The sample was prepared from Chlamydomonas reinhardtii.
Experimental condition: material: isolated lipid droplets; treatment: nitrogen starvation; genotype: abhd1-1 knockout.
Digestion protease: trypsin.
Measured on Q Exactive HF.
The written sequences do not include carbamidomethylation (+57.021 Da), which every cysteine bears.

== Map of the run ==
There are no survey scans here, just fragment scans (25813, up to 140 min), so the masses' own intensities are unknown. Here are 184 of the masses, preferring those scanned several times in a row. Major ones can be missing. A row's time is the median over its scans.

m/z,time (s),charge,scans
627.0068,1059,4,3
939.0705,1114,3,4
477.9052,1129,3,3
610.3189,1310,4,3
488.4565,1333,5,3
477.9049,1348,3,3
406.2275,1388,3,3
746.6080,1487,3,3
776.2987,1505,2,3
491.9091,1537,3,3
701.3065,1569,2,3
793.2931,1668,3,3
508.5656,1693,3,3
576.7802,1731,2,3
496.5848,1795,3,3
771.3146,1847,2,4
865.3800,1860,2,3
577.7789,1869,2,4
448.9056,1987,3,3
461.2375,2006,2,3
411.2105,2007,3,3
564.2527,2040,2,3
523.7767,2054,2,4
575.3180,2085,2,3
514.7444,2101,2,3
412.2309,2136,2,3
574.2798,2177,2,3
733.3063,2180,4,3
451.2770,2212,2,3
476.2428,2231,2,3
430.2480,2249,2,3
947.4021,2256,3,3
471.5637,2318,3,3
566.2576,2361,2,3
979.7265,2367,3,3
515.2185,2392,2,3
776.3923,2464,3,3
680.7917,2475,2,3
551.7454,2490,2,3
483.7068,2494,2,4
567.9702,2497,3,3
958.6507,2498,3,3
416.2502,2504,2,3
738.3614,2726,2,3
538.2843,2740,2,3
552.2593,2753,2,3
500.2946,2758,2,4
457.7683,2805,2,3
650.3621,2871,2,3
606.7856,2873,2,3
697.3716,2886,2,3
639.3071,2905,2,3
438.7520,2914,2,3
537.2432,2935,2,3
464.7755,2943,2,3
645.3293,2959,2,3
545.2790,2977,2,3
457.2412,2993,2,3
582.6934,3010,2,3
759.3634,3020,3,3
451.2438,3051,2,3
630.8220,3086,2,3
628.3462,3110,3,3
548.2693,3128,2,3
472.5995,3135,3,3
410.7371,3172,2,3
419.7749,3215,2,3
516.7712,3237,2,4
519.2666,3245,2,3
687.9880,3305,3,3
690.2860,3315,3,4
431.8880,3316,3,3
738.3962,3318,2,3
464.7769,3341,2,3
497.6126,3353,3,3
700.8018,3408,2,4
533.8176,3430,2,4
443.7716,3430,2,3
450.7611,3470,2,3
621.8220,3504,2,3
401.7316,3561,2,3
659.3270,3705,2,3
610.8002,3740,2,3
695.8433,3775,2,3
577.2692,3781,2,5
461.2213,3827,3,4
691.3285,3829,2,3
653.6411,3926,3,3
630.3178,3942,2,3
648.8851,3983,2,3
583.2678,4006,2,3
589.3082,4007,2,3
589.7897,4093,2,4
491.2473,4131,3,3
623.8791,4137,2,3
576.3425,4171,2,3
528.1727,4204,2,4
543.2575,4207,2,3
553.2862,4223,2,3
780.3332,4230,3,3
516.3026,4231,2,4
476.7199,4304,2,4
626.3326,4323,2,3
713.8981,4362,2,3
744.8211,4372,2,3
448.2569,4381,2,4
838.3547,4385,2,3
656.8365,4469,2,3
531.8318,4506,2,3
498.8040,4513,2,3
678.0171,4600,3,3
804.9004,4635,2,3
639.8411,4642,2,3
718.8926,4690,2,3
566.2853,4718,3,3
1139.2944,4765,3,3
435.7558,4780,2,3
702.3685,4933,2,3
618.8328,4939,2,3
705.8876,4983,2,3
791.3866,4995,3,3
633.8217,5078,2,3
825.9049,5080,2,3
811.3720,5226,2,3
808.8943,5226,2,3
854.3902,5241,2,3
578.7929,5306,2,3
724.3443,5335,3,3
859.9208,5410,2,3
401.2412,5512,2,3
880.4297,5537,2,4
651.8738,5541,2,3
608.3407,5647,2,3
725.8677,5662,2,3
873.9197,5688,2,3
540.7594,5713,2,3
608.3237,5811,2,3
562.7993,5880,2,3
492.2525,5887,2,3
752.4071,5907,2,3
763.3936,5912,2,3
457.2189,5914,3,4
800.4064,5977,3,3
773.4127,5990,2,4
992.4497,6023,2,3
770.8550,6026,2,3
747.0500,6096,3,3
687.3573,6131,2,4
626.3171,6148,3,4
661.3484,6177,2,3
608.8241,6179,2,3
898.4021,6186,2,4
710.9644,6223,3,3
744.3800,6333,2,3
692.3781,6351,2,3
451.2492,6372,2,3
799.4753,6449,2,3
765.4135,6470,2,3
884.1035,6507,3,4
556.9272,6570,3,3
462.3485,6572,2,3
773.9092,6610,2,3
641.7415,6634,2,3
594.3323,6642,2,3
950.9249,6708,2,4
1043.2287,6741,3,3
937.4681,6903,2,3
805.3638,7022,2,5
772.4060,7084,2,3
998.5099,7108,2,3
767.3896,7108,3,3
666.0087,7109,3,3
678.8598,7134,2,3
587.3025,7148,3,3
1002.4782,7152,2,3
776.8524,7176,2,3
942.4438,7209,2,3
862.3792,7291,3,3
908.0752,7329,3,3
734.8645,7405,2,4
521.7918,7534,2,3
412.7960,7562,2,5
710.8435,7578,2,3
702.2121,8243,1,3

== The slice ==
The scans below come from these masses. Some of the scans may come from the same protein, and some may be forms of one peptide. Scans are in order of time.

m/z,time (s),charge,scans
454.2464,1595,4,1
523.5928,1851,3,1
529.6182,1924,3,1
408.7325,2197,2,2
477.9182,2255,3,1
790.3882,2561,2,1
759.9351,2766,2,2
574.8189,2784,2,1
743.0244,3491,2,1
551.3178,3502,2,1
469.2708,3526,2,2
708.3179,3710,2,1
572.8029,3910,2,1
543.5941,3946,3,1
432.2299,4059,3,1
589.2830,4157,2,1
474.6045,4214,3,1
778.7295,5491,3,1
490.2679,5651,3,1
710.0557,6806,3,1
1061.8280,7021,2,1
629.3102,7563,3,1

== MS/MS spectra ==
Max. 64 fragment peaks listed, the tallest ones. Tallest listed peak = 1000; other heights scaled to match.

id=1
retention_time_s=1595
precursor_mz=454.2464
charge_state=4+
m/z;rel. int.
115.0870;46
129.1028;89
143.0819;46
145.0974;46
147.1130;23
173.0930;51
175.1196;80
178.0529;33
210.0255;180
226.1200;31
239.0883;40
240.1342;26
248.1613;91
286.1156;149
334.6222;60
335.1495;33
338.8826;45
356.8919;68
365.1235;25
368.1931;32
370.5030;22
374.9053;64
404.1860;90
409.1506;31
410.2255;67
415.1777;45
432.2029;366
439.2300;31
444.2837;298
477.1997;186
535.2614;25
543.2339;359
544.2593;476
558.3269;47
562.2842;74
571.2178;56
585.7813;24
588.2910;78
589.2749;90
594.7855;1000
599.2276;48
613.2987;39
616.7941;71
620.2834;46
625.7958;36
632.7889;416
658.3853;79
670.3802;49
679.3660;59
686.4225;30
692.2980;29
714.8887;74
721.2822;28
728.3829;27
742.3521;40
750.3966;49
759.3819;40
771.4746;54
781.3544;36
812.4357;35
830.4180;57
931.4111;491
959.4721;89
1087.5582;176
Candidates:
1. AATAAAAAKKEAEADPVTK, 0.99
From: Mitochondrial proton/calcium exchanger protein (CHLRE_15g639150v5, A0A2K3CWS2)
Annotation: {"a2": 115.0870, "y1-18": 129.1028, "b2": 143.0819, "y1": 147.1130, "b3-18": 226.1200, "y2": 248.1613, "b5-18": 368.1931, "b6-18": 439.2300, "y4": 444.2837, "y13^2+": 679.3660, "y14^2+": 714.8887, "y7-17": 742.3521, "y15^2+": 750.3966, "y7": 759.3819, "y8": 830.4180, "y9": 959.4721, "y10": 1087.5582}

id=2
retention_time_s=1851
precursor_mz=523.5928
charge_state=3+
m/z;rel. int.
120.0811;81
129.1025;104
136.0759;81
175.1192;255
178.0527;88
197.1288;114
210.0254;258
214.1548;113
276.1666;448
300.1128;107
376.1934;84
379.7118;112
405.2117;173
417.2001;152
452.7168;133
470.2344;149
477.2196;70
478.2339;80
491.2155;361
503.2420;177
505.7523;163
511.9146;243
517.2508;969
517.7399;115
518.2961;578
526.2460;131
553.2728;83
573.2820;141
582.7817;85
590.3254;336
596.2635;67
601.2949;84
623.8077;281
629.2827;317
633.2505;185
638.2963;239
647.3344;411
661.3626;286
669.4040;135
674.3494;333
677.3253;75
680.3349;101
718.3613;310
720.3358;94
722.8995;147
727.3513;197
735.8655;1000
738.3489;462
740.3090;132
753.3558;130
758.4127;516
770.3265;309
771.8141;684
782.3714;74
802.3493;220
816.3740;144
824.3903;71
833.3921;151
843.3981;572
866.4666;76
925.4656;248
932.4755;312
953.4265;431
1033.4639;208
Candidates: unidentified

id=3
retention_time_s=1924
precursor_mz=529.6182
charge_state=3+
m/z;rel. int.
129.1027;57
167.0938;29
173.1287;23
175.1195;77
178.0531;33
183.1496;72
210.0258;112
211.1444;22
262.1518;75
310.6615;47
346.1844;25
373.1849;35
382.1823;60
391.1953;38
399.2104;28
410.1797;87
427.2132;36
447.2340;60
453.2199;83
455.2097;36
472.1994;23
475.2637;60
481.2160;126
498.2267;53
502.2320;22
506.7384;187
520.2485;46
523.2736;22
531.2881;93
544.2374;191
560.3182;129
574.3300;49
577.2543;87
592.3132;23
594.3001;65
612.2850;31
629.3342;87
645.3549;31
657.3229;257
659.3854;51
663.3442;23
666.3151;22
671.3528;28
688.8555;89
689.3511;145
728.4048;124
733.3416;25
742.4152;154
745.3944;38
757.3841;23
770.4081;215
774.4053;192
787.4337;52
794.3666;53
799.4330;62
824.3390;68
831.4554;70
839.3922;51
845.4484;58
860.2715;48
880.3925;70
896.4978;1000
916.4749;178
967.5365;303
Candidates:
1. REEEIIKEEAAAAK, 0.90
From: Mitochondrial proton/calcium exchanger protein (CHLRE_15g639150v5, A0A2K3CWS2)
Annotation: {"y1-18": 129.1027, "b4": 544.2374, "b5": 657.3229, "y7": 689.3511, "b6": 770.4081, "y8-18": 799.4330}

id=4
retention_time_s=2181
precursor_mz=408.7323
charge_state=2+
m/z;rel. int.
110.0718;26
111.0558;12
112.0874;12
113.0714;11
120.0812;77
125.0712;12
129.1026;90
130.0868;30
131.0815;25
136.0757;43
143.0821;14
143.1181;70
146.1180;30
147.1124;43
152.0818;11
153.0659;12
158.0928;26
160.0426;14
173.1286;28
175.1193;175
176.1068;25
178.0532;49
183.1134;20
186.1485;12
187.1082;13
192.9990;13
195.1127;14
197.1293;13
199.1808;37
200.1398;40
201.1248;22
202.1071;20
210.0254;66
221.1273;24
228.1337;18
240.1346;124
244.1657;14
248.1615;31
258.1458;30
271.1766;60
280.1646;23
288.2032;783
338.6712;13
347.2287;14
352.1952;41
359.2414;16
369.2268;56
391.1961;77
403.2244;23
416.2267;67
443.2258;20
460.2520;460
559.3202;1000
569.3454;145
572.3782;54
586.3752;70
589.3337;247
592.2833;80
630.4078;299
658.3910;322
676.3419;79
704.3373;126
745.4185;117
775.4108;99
Candidates: unknown

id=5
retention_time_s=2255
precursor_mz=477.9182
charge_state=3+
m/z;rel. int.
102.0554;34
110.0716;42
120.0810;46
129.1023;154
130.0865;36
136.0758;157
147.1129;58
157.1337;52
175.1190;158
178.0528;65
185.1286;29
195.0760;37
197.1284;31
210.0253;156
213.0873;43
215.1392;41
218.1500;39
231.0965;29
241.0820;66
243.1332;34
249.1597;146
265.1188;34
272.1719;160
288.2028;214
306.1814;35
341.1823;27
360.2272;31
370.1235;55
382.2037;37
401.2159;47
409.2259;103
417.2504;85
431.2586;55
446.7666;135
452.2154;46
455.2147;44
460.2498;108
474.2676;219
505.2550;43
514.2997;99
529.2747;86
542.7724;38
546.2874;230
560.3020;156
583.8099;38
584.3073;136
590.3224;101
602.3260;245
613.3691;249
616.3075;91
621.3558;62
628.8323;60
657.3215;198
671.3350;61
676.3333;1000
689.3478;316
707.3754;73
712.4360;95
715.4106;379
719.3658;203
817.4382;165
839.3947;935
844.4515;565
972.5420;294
Candidates:
1. EEEIIKEEAAAAK via the M+1 peak, 0.90
From: Mitochondrial proton/calcium exchanger protein (CHLRE_15g639150v5, A0A2K3CWS2)
Annotation: {"a1": 102.0554, "y1-18": 129.1023, "y1-17": 130.0865, "y1": 147.1129, "y2": 218.1500, "a2": 231.0965, "b2-18": 241.0820, "y4": 360.2272, "b3-18": 370.1235, "y8^2+": 409.2259, "y5": 431.2586, "y6": 560.3020, "y7-18": 671.3350, "y7": 689.3478, "y8": 817.4382}

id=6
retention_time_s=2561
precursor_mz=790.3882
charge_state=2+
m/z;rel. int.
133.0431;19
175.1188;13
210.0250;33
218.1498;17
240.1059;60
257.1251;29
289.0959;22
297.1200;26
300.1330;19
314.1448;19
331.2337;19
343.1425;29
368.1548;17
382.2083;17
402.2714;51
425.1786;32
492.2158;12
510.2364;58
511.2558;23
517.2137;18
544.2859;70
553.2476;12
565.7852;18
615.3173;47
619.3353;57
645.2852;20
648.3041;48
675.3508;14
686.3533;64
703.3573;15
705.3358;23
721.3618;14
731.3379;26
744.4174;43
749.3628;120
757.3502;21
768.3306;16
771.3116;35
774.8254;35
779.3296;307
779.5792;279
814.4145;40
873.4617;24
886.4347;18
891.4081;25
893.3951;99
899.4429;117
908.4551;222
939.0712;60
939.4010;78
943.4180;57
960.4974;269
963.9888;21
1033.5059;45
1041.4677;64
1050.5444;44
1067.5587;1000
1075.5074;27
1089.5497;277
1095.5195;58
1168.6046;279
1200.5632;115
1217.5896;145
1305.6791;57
Candidates:
1. LSCQESENEVALAK via the M+2 peak, 0.90
From: Band 7 domain-containing protein (CHLRE_02g095080v5, A0A2K3E1N9)
Annotation: {"C(cam) immonium": 133.0431, "y2": 218.1498, "y3": 331.2337, "b3-18": 343.1425, "y4": 402.2714, "y7": 744.4174, "y8": 873.4617, "y9": 960.4974, "y10": 1089.5497, "y11-17": 1200.5632, "y11": 1217.5896}

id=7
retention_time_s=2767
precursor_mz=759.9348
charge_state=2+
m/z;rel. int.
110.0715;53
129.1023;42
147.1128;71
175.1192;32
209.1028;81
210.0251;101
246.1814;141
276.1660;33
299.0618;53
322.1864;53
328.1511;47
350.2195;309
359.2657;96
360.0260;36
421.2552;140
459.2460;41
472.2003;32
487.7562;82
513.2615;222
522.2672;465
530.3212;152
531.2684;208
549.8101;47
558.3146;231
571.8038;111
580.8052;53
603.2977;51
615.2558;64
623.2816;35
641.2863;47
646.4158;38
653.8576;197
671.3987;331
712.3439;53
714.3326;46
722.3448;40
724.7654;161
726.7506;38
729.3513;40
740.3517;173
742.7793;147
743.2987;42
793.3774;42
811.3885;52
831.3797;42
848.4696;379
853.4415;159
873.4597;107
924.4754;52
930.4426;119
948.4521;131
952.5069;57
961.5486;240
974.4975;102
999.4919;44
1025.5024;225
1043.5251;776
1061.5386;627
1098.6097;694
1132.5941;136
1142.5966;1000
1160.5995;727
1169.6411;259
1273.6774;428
Candidates: unknown

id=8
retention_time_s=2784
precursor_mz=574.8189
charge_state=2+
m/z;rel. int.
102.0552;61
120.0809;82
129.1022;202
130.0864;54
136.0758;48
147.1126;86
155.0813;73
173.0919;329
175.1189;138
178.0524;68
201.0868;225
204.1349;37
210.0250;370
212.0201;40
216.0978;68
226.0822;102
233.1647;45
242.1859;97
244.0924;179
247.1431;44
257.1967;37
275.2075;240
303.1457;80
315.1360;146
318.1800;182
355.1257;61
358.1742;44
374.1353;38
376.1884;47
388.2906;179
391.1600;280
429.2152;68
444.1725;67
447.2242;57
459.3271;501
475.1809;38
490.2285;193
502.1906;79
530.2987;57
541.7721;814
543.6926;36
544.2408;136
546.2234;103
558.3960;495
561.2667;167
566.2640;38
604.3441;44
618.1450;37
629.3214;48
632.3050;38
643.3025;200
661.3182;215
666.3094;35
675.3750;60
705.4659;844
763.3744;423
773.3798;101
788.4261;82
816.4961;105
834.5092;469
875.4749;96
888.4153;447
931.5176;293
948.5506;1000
Candidates:
1. AENEFVALKK, 0.99
Annotation: {"E immonium": 102.0552, "F immonium": 120.0809, "y1-18": 129.1022, "y1-17": 130.0864, "y1": 147.1126, "a2": 173.0919, "b2": 201.0868, "internal EN-28": 216.0978, "internal EN-18": 226.0822, "internal LK": 242.1859, "internal EN": 244.0924, "internal FV": 247.1431, "y2-18": 257.1967, "y2": 275.2075, "internal FVA": 318.1800, "internal EFV-18": 358.1742, "internal EFV": 376.1884, "y3": 388.2906, "internal NEF": 391.1600, "b4": 444.1725, "internal EFVA": 447.2242, "y4": 459.3271, "internal NEFV": 490.2285, "y9-18^2+": 530.2987, "y5": 558.3960, "y6": 705.4659, "y7-18": 816.4961, "y7": 834.5092, "y8-17": 931.5176, "y8": 948.5506}

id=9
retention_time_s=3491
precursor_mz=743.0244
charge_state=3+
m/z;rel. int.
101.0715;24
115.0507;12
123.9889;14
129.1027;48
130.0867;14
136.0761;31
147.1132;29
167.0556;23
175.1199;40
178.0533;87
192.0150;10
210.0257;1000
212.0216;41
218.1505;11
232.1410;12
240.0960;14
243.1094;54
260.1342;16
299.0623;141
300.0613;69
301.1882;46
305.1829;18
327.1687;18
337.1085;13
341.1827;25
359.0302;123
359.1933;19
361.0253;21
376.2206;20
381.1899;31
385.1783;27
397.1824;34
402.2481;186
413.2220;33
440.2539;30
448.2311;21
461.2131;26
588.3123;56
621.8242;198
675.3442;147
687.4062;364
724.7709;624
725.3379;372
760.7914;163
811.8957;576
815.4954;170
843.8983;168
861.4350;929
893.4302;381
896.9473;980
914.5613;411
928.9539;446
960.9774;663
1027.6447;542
Candidates:
1. GGQQAVVRYPM[Oxidation]EGYSADVAGR, 0.99
From: Squalene monooxygenase (CHLRE_17g734644v5, A0A2K3CR99)
Annotation: {"Q immonium": 101.0715, "b2": 115.0507, "Y immonium": 136.0761, "y1": 175.1199, "y2": 232.1410, "b3": 243.1094, "y4": 402.2481, "y6": 588.3123, "y7": 675.3442, "y15^2+": 843.8983, "y16-64^2+": 861.4350, "y16^2+": 893.4302, "y17^2+": 928.9539}

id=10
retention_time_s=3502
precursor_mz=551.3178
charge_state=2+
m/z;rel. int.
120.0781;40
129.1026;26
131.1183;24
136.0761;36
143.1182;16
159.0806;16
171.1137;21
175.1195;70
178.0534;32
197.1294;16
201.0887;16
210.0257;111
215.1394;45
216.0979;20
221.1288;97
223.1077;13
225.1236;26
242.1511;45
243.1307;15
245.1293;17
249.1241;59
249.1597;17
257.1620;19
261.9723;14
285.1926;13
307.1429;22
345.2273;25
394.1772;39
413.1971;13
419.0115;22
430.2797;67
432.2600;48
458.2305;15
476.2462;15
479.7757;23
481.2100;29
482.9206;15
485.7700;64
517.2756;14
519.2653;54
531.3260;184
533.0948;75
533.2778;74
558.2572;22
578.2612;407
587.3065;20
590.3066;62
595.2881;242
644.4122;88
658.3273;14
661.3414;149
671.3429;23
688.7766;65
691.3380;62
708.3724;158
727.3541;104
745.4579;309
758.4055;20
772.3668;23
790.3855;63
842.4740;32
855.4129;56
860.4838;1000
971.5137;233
Candidates:
1. LQDTLTGVVR, 0.99
From: Band 7 domain-containing protein (CHLRE_02g095080v5, A0A2K3E1N9)
Annotation: {"y1": 175.1195, "internal TL-18": 197.1294, "internal TL": 215.1394, "b2-17": 225.1236, "b2": 242.1511, "y2-17": 257.1620, "y4": 430.2797, "b4": 458.2305, "y9-18^2+": 485.7700, "y5": 531.3260, "y6": 644.4122, "y7": 745.4579, "y8-18": 842.4740, "y8": 860.4838, "y9-17": 971.5137}

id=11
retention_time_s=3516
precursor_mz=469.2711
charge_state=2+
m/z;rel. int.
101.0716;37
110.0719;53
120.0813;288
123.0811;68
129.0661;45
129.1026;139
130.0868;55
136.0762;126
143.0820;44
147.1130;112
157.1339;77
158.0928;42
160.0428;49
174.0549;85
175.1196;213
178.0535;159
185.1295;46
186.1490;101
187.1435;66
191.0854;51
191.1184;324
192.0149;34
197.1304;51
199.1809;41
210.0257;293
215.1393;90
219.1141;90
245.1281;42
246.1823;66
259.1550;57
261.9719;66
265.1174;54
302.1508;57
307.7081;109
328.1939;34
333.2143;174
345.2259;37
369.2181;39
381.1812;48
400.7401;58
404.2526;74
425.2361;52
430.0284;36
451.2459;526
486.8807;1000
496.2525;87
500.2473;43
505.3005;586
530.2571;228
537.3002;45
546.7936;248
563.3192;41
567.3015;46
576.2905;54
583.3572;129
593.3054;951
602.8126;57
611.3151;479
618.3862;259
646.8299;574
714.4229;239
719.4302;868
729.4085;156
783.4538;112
Candidates:
1. AFTITASVK, 0.99
From: Mitochondrial proton/calcium exchanger protein (CHLRE_15g639150v5, A0A2K3CWS2)
Annotation: {"F immonium": 120.0813, "y1-18": 129.1026, "y1-17": 130.0868, "y1": 147.1130, "a2": 191.1184, "b2": 219.1141, "y2": 246.1823, "b3-18": 302.1508, "y3": 333.2143, "y4": 404.2526, "y5": 505.3005, "y6": 618.3862, "y7": 719.4302}

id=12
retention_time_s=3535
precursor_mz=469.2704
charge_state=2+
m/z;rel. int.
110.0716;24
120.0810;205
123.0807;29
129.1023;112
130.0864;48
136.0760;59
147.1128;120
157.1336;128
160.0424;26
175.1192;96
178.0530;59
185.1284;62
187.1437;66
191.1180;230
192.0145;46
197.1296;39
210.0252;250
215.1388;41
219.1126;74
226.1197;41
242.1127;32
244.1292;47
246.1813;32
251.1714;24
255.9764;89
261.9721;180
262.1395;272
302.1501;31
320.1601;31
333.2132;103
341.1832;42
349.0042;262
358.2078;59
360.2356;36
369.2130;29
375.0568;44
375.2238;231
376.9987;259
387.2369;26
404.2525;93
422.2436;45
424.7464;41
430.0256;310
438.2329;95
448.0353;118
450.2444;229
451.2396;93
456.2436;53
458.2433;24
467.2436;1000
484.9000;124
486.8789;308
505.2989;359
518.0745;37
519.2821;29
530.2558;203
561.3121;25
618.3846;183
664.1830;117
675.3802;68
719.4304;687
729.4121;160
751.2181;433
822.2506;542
The same precursor as scan 11 and at about the same time. Recurring here: that scan's b2, y1, y2, y3, y4, y5, y6 and y7.
Candidates:
1. AFTITASVK, 0.99
From: Mitochondrial proton/calcium exchanger protein (CHLRE_15g639150v5, A0A2K3CWS2)
Annotation: {"F immonium": 120.0810, "y1-18": 129.1023, "y1-17": 130.0864, "y1": 147.1128, "a2": 191.1180, "b2": 219.1126, "y2": 246.1813, "b3-18": 302.1501, "b3": 320.1601, "y3": 333.2132, "y4": 404.2525, "y8-18^2+": 424.7464, "y5": 505.2989, "y6": 618.3846, "y7": 719.4304}

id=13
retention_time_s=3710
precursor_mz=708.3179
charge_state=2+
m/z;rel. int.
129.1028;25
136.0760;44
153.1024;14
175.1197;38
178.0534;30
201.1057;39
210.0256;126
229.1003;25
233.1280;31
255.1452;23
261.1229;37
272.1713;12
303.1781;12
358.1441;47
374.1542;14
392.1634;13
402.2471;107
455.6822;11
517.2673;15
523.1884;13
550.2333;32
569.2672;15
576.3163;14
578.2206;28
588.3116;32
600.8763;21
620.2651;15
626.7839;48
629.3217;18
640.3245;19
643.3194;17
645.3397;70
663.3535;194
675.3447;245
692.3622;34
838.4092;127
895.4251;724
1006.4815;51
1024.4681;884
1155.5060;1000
Relative to scan 9, the neutral mass is about 811.43 Da lighter. Shared peaks include that scan's y1, y4, y6 and y7.
Candidates:
1. YPMEGYSADVAGR, 0.99
From: Squalene monooxygenase (CHLRE_17g734644v5, A0A2K3CR99)
Annotation: {"Y immonium": 136.0760, "y1": 175.1197, "internal PM-28": 201.1057, "internal PM": 229.1003, "a2": 233.1280, "b2": 261.1229, "y3": 303.1781, "internal PME": 358.1441, "b3-18": 374.1542, "b3": 392.1634, "y4": 402.2471, "y5": 517.2673, "a5": 550.2333, "b5": 578.2206, "y6": 588.3116, "y12^2+": 626.7839, "y7": 675.3447, "y8": 838.4092, "y9": 895.4251, "y10": 1024.4681, "y11": 1155.5060}

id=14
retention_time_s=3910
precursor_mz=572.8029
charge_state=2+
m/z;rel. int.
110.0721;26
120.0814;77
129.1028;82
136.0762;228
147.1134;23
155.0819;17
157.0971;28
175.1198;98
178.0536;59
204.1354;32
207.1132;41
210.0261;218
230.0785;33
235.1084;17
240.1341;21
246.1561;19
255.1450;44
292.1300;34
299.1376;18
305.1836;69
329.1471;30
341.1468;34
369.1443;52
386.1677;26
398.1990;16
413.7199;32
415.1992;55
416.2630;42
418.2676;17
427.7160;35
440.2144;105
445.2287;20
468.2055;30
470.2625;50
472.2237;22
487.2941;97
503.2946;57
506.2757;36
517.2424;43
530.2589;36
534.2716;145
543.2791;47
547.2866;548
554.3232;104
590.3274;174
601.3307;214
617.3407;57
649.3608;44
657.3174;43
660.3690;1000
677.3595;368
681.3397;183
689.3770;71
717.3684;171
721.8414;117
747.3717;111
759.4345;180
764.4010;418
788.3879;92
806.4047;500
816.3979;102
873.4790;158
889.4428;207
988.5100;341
Candidates:
1. GVDNVLGSVER, 0.99
From: 3-beta hydroxysteroid dehydrogenase/isomerase domain-containing protein (CHLRE_12g547800v5, A0A2K3D6E2)
Annotation: {"a2": 129.1028, "b2": 157.0971, "y1": 175.1198, "internal VDN": 329.1471, "b4-17": 369.1443, "b4": 386.1677, "b5-17": 468.2055, "y5-17": 530.2589, "y5": 547.2866, "y6": 660.3690, "y7": 759.4345, "y8": 873.4790, "y9": 988.5100}

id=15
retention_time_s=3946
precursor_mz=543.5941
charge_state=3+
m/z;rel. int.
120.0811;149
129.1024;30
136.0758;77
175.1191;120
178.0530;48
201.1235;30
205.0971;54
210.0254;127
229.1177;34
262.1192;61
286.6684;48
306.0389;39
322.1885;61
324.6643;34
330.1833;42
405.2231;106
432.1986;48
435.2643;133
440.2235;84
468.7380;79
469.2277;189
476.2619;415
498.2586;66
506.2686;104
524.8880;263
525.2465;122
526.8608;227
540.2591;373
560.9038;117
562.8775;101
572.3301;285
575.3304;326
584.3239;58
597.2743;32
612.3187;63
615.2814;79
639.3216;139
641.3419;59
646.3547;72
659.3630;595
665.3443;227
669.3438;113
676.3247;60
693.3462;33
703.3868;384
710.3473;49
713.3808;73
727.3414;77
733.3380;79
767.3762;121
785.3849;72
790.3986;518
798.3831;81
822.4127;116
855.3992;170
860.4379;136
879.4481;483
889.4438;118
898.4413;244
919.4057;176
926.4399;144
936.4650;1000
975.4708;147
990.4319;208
Candidates:
1. GM[Oxidation]RAPFGEGAVAFM[Oxidation]R, 0.99
From: Mitochondrial proton/calcium exchanger protein (CHLRE_15g639150v5, A0A2K3CWS2)
Annotation: {"F immonium": 120.0811, "y1": 175.1191, "y4-17^2+": 262.1192, "y3-64": 405.2231, "b4": 432.1986, "y3": 469.2277, "y4-64": 476.2619, "y4": 540.2591, "y5-64": 575.3304, "b6-64": 612.3187, "y5": 639.3216, "b7-64": 669.3438, "b6": 676.3247, "y6-17": 693.3462, "y7-64": 703.3868, "y6": 710.3473, "b7": 733.3380, "y7": 767.3762, "b8-64": 798.3831, "y9-64": 889.4438, "b9": 919.4057, "b10-64": 926.4399, "b10": 990.4319}

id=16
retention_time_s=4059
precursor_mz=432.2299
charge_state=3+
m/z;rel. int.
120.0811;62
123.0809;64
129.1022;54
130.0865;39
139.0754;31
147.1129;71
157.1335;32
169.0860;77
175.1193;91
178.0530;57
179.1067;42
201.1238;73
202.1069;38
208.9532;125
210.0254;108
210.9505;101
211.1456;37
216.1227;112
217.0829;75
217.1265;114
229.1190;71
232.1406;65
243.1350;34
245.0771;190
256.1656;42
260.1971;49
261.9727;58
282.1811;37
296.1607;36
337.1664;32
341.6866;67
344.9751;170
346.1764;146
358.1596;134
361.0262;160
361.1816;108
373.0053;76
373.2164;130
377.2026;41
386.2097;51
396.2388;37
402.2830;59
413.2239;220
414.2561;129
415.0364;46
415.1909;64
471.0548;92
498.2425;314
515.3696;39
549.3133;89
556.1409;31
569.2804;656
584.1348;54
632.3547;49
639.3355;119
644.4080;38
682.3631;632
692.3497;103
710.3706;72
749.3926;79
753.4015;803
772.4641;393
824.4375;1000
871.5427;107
Candidates:
1. IDELAALAHEGR, 0.99
From: Mitochondrial proton/calcium exchanger protein (CHLRE_15g639150v5, A0A2K3CWS2)
Annotation: {"y1": 175.1193, "a2": 201.1238, "internal DE-28": 217.0829, "b2": 229.1190, "y2": 232.1406, "internal EL": 243.1350, "internal DE": 245.0771, "internal LAA": 256.1656, "y6^2+": 341.6866, "b3": 358.1596, "y3": 361.1816, "y7^2+": 377.2026, "y4": 498.2425, "y5": 569.2804, "y6": 682.3631, "y7": 753.4015, "y8": 824.4375}
Likely co-fragmented peptide: GSPLAVGAEIVRK (3+, m/z 432.93): y1 147.1129, y3 402.2830, y4 515.3696, y5 644.4080, y7 772.4641, y8 871.5427

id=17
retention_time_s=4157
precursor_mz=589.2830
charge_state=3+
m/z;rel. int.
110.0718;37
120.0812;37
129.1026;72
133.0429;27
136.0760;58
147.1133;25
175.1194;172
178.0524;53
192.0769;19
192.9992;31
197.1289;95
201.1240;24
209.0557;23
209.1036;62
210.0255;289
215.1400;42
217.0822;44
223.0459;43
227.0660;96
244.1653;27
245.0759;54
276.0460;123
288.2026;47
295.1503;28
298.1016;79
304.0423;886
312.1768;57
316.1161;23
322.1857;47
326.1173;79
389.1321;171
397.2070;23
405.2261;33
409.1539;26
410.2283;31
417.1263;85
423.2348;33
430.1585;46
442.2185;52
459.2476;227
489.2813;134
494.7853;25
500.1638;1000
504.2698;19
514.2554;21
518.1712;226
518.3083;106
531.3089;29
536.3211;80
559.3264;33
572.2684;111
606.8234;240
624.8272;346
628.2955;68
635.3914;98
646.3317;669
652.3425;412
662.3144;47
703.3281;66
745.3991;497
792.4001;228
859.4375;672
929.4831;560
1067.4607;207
Candidates:
1. AHLTLVCDGM[Oxidation]YSNLR, 0.90
From: Squalene monooxygenase (CHLRE_17g734644v5, A0A2K3CR99)
Annotation: {"H immonium": 110.0718, "C(cam) immonium": 133.0429, "Y immonium": 136.0760, "y1": 175.1194, "b2": 209.1036, "y2": 288.2026, "b3": 322.1857, "b4-18": 405.2261, "b4": 423.2348, "y4": 489.2813, "b5-18": 518.3083, "b5": 536.3211, "b6": 635.3914, "y5": 652.3425, "y7-64": 792.4001, "y9-64": 1067.4607}

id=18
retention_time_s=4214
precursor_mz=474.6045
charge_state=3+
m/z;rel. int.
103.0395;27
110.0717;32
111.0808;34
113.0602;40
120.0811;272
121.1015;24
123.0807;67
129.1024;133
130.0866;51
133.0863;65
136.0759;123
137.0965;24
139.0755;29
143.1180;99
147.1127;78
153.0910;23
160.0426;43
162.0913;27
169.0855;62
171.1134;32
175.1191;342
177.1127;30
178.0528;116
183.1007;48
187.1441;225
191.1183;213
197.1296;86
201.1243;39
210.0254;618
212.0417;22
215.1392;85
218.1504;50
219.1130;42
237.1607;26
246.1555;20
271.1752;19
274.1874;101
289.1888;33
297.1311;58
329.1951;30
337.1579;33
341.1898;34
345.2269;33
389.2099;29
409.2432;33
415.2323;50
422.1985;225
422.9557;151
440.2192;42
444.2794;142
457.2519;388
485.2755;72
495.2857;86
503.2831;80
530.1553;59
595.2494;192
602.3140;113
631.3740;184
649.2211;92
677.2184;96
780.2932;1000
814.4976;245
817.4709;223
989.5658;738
Compared with scan 11, this peptide measures about 484.26 Da heavier. Recurring here: that scan's b2 and y1. Moved by the same mass: scan 11's y5 to 989.5658 (y10 here).
Candidates:
1. AFTITASVKDVAAK, 0.99
From: Mitochondrial proton/calcium exchanger protein (CHLRE_15g639150v5, A0A2K3CWS2)
Annotation: {"F immonium": 120.0811, "y1-18": 129.1024, "y1-17": 130.0866, "y1": 147.1127, "a2": 191.1183, "y2-17": 201.1243, "y2": 218.1504, "b2": 219.1130, "y3-18": 271.1752, "y3": 289.1888, "y8^2+": 409.2432, "b4-18": 415.2323, "y5-18": 485.2755, "y10^2+": 495.2857, "y5": 503.2831, "y6": 631.3740, "y10": 989.5658}

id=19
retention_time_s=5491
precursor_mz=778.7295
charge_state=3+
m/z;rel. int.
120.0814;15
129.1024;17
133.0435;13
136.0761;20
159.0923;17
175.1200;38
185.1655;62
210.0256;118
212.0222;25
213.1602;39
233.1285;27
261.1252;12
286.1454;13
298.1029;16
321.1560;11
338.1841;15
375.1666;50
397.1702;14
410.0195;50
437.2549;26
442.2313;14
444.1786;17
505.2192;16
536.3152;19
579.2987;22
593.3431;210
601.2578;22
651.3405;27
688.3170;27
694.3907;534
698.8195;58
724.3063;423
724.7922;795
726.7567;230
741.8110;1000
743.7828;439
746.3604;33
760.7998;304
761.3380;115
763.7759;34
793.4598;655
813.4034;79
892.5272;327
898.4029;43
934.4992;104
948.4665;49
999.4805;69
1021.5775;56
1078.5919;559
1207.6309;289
Candidates:
1. LVNDKGGEWQEGEVVTGVVYR, 0.99
From: Squalene monooxygenase (CHLRE_17g734644v5, A0A2K3CR99)
Annotation: {"Y immonium": 136.0761, "W immonium": 159.0923, "y1": 175.1200, "a2": 185.1655, "b2": 213.1602, "y2-17": 321.1560, "y2": 338.1841, "y3": 437.2549, "b4": 442.2313, "y4": 536.3152, "y5": 593.3431, "y6": 694.3907, "y7": 793.4598, "y8": 892.5272, "y9": 1021.5775, "y10": 1078.5919, "y11": 1207.6309}

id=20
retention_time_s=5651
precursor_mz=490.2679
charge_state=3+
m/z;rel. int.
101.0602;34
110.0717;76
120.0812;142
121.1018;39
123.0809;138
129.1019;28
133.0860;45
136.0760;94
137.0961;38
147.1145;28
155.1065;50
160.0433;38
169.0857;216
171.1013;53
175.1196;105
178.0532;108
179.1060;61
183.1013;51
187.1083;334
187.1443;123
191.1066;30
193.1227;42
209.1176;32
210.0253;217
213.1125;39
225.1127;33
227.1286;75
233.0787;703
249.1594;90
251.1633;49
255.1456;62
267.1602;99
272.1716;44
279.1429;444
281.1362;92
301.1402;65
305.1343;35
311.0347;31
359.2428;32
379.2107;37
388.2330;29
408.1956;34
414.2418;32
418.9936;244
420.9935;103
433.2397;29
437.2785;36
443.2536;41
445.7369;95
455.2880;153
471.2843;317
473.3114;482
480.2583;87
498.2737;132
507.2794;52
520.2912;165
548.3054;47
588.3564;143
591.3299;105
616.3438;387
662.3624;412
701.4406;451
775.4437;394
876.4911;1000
Candidates:
1. DVAAVHTLAAFTPR, 0.99
From: 3-beta hydroxysteroid dehydrogenase/isomerase domain-containing protein (CHLRE_12g547800v5, A0A2K3D6E2)
Annotation: {"H immonium": 110.0717, "F immonium": 120.0812, "y1": 175.1196, "a2": 187.1083, "y2-17": 255.1456, "y2": 272.1716, "internal AAVH": 379.2107, "y7^2+": 388.2330, "y9-18^2+": 498.2737, "y9^2+": 507.2794, "y4": 520.2912, "y10-17^2+": 548.3054, "y5": 591.3299, "y6": 662.3624, "y7": 775.4437, "y8": 876.4911}

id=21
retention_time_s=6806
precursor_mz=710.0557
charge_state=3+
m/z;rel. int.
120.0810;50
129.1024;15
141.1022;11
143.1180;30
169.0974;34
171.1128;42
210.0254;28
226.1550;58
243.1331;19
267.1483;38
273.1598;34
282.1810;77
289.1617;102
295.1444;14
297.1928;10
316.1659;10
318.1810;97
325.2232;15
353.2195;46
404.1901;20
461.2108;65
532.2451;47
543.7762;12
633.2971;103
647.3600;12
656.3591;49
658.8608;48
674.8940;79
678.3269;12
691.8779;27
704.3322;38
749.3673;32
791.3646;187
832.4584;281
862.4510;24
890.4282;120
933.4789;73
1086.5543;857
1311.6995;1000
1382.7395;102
Candidates:
1. AVFFPALAPKPVVSATAGN[Deamidated]GGR, 0.99
From: Squalene monooxygenase (CHLRE_17g734644v5, A0A2K3CR99)
Annotation: {"F immonium": 120.0810, "internal PA-28": 141.1022, "a2": 143.1180, "internal PA": 169.0974, "b2": 171.1128, "internal PK": 226.1550, "internal FF-28": 267.1483, "internal PAL": 282.1810, "y3": 289.1617, "internal FF": 295.1444, "internal APK": 297.1928, "internal FPA": 316.1659, "b3": 318.1810, "internal KPV": 325.2232, "internal PALA": 353.2195, "y4": 404.1901, "y5": 461.2108, "y6": 532.2451, "y12^2+": 543.7762, "y7": 633.2971, "y14^2+": 656.3591, "y15^2+": 691.8779, "y8": 704.3322, "y9": 791.3646, "y18^2+": 832.4584, "y10": 890.4282, "y12": 1086.5543, "y14": 1311.6995, "y15": 1382.7395}

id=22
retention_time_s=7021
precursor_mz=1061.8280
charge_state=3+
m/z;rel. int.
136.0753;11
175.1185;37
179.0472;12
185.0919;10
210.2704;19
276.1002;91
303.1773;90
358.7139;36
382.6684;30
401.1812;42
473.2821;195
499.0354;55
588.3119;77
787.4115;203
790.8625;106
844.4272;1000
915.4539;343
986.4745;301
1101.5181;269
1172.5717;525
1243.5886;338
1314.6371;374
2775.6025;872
Candidates:
1. SGGGAAM[Oxidation]AFSNTGLTTSAAGAAAAADAAGGAADAVGAR via the M+1 peak, 0.70
2. SGGGAAM[Oxidation]AFSN[Deamidated]TGLTTSAAGAAAAADAAGGAADAVGAR, 0.20
Deamidation and a 13C precursor both add about 1 Da.
From: Mitochondrial proton/calcium exchanger protein (CHLRE_15g639150v5, A0A2K3CWS2)
Annotation under the best match: {"y1": 175.1185, "y3": 303.1773, "b6": 401.1812, "y5": 473.2821, "y6": 588.3119, "y9": 787.4115, "y10": 844.4272, "y11": 915.4539, "y13": 1101.5181, "y14": 1172.5717, "y15": 1243.5886, "y16": 1314.6371}

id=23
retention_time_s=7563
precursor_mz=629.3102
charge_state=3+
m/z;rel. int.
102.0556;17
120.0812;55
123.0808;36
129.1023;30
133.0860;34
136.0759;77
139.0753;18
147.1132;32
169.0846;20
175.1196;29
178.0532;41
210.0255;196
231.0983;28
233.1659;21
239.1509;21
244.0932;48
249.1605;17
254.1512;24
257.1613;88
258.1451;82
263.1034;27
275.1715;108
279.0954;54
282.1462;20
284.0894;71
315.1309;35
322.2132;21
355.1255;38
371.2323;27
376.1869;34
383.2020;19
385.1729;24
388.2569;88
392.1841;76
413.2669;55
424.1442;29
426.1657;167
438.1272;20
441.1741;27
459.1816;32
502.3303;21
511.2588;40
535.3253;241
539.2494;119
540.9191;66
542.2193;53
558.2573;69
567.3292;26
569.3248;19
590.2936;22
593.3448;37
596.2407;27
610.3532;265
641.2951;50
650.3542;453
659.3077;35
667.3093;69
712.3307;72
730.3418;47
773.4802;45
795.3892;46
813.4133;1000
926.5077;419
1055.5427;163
Candidates:
1. GSDQAVTATELYDFIQK, 0.99
From: Mitochondrial proton/calcium exchanger protein (CHLRE_15g639150v5, A0A2K3CWS2)
Annotation: {"E immonium": 102.0556, "F immonium": 120.0812, "y1-18": 129.1023, "Y immonium": 136.0759, "y1": 147.1132, "internal TE": 231.0983, "internal DQ": 244.0932, "y2-18": 257.1613, "y2-17": 258.1451, "internal DF": 263.1034, "y2": 275.1715, "internal DQA": 315.1309, "y3-17": 371.2323, "internal DFI": 376.1869, "y3": 388.2569, "internal LYD": 392.1841, "internal YDF": 426.1657, "b5-18": 441.1741, "b5": 459.1816, "y4": 535.3253, "internal LYDF": 539.2494, "b6": 558.2573, "b7-18": 641.2951, "y5": 650.3542, "b7": 659.3077, "b8-18": 712.3307, "b8": 730.3418, "y6-18": 795.3892, "y6": 813.4133, "y7": 926.5077, "y8": 1055.5427}

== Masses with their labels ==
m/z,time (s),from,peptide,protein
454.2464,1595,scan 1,AATAAAAAKKEAEADPVTK,Mitochondrial proton/calcium exchanger protein (A0A2K3CWS2)
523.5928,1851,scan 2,not assigned,-
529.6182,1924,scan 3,REEEIIKEEAAAAK,Mitochondrial proton/calcium exchanger protein (A0A2K3CWS2)
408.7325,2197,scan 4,not assigned,-
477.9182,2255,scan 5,EEEIIKEEAAAAK via the M+1 peak,Mitochondrial proton/calcium exchanger protein (A0A2K3CWS2)
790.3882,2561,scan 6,LSCQESENEVALAK via the M+2 peak,Band 7 domain-containing protein (A0A2K3E1N9)
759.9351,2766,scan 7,not assigned,-
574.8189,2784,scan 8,AENEFVALKK,-
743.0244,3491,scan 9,GGQQAVVRYPM[Oxidation]EGYSADVAGR,Squalene monooxygenase (A0A2K3CR99)
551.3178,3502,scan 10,LQDTLTGVVR,Band 7 domain-containing protein (A0A2K3E1N9)
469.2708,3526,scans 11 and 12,AFTITASVK,Mitochondrial proton/calcium exchanger protein (A0A2K3CWS2)
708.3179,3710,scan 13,YPMEGYSADVAGR,Squalene monooxygenase (A0A2K3CR99)
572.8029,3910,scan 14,GVDNVLGSVER,3-beta hydroxysteroid dehydrogenase/isomerase domain-containing protein (A0A2K3D6E2)
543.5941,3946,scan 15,GM[Oxidation]RAPFGEGAVAFM[Oxidation]R,Mitochondrial proton/calcium exchanger protein (A0A2K3CWS2)
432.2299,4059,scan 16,IDELAALAHEGR,Mitochondrial proton/calcium exchanger protein (A0A2K3CWS2)
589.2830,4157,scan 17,AHLTLVCDGM[Oxidation]YSNLR,Squalene monooxygenase (A0A2K3CR99)
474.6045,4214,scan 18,AFTITASVKDVAAK,Mitochondrial proton/calcium exchanger protein (A0A2K3CWS2)
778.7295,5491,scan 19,LVNDKGGEWQEGEVVTGVVYR,Squalene monooxygenase (A0A2K3CR99)
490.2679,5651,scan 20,DVAAVHTLAAFTPR,3-beta hydroxysteroid dehydrogenase/isomerase domain-containing protein (A0A2K3D6E2)
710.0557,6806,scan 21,AVFFPALAPKPVVSATAGN[Deamidated]GGR,Squalene monooxygenase (A0A2K3CR99)
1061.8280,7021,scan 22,SGGGAAM[Oxidation]AFSNTGLTTSAAGAAAAADAAGGAADAVGAR via the M+1 peak (uncertain),Mitochondrial proton/calcium exchanger protein (A0A2K3CWS2)
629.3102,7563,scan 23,GSDQAVTATELYDFIQK,Mitochondrial proton/calcium exchanger protein (A0A2K3CWS2)

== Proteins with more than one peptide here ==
- Scans 1, 3, 5, 11, 12, 15, 16, 18, 22 and 23: 9 peptides of Mitochondrial proton/calcium exchanger protein (CHLRE_15g639150v5, A0A2K3CWS2). These scans cover residues 322-338, 432-446, 471-484, 598-611, 755-792, 867-878 and 906-924 of its 932 residues.
- Scans 6 and 10: 2 peptides of Band 7 domain-containing protein (CHLRE_02g095080v5, A0A2K3E1N9). These scans cover residues 219-228 and 534-547 of its 646 residues.
- Scans 9, 13, 17, 19 and 21: 5 peptides of Squalene monooxygenase (CHLRE_17g734644v5, A0A2K3CR99). These scans cover residues 108-128, 159-179, 198-212 and 491-512 of its 523 residues.
- Scans 14 and 20: 2 peptides of 3-beta hydroxysteroid dehydrogenase/isomerase domain-containing protein (CHLRE_12g547800v5, A0A2K3D6E2). These scans cover residues 58-68 and 179-192 of its 305 residues.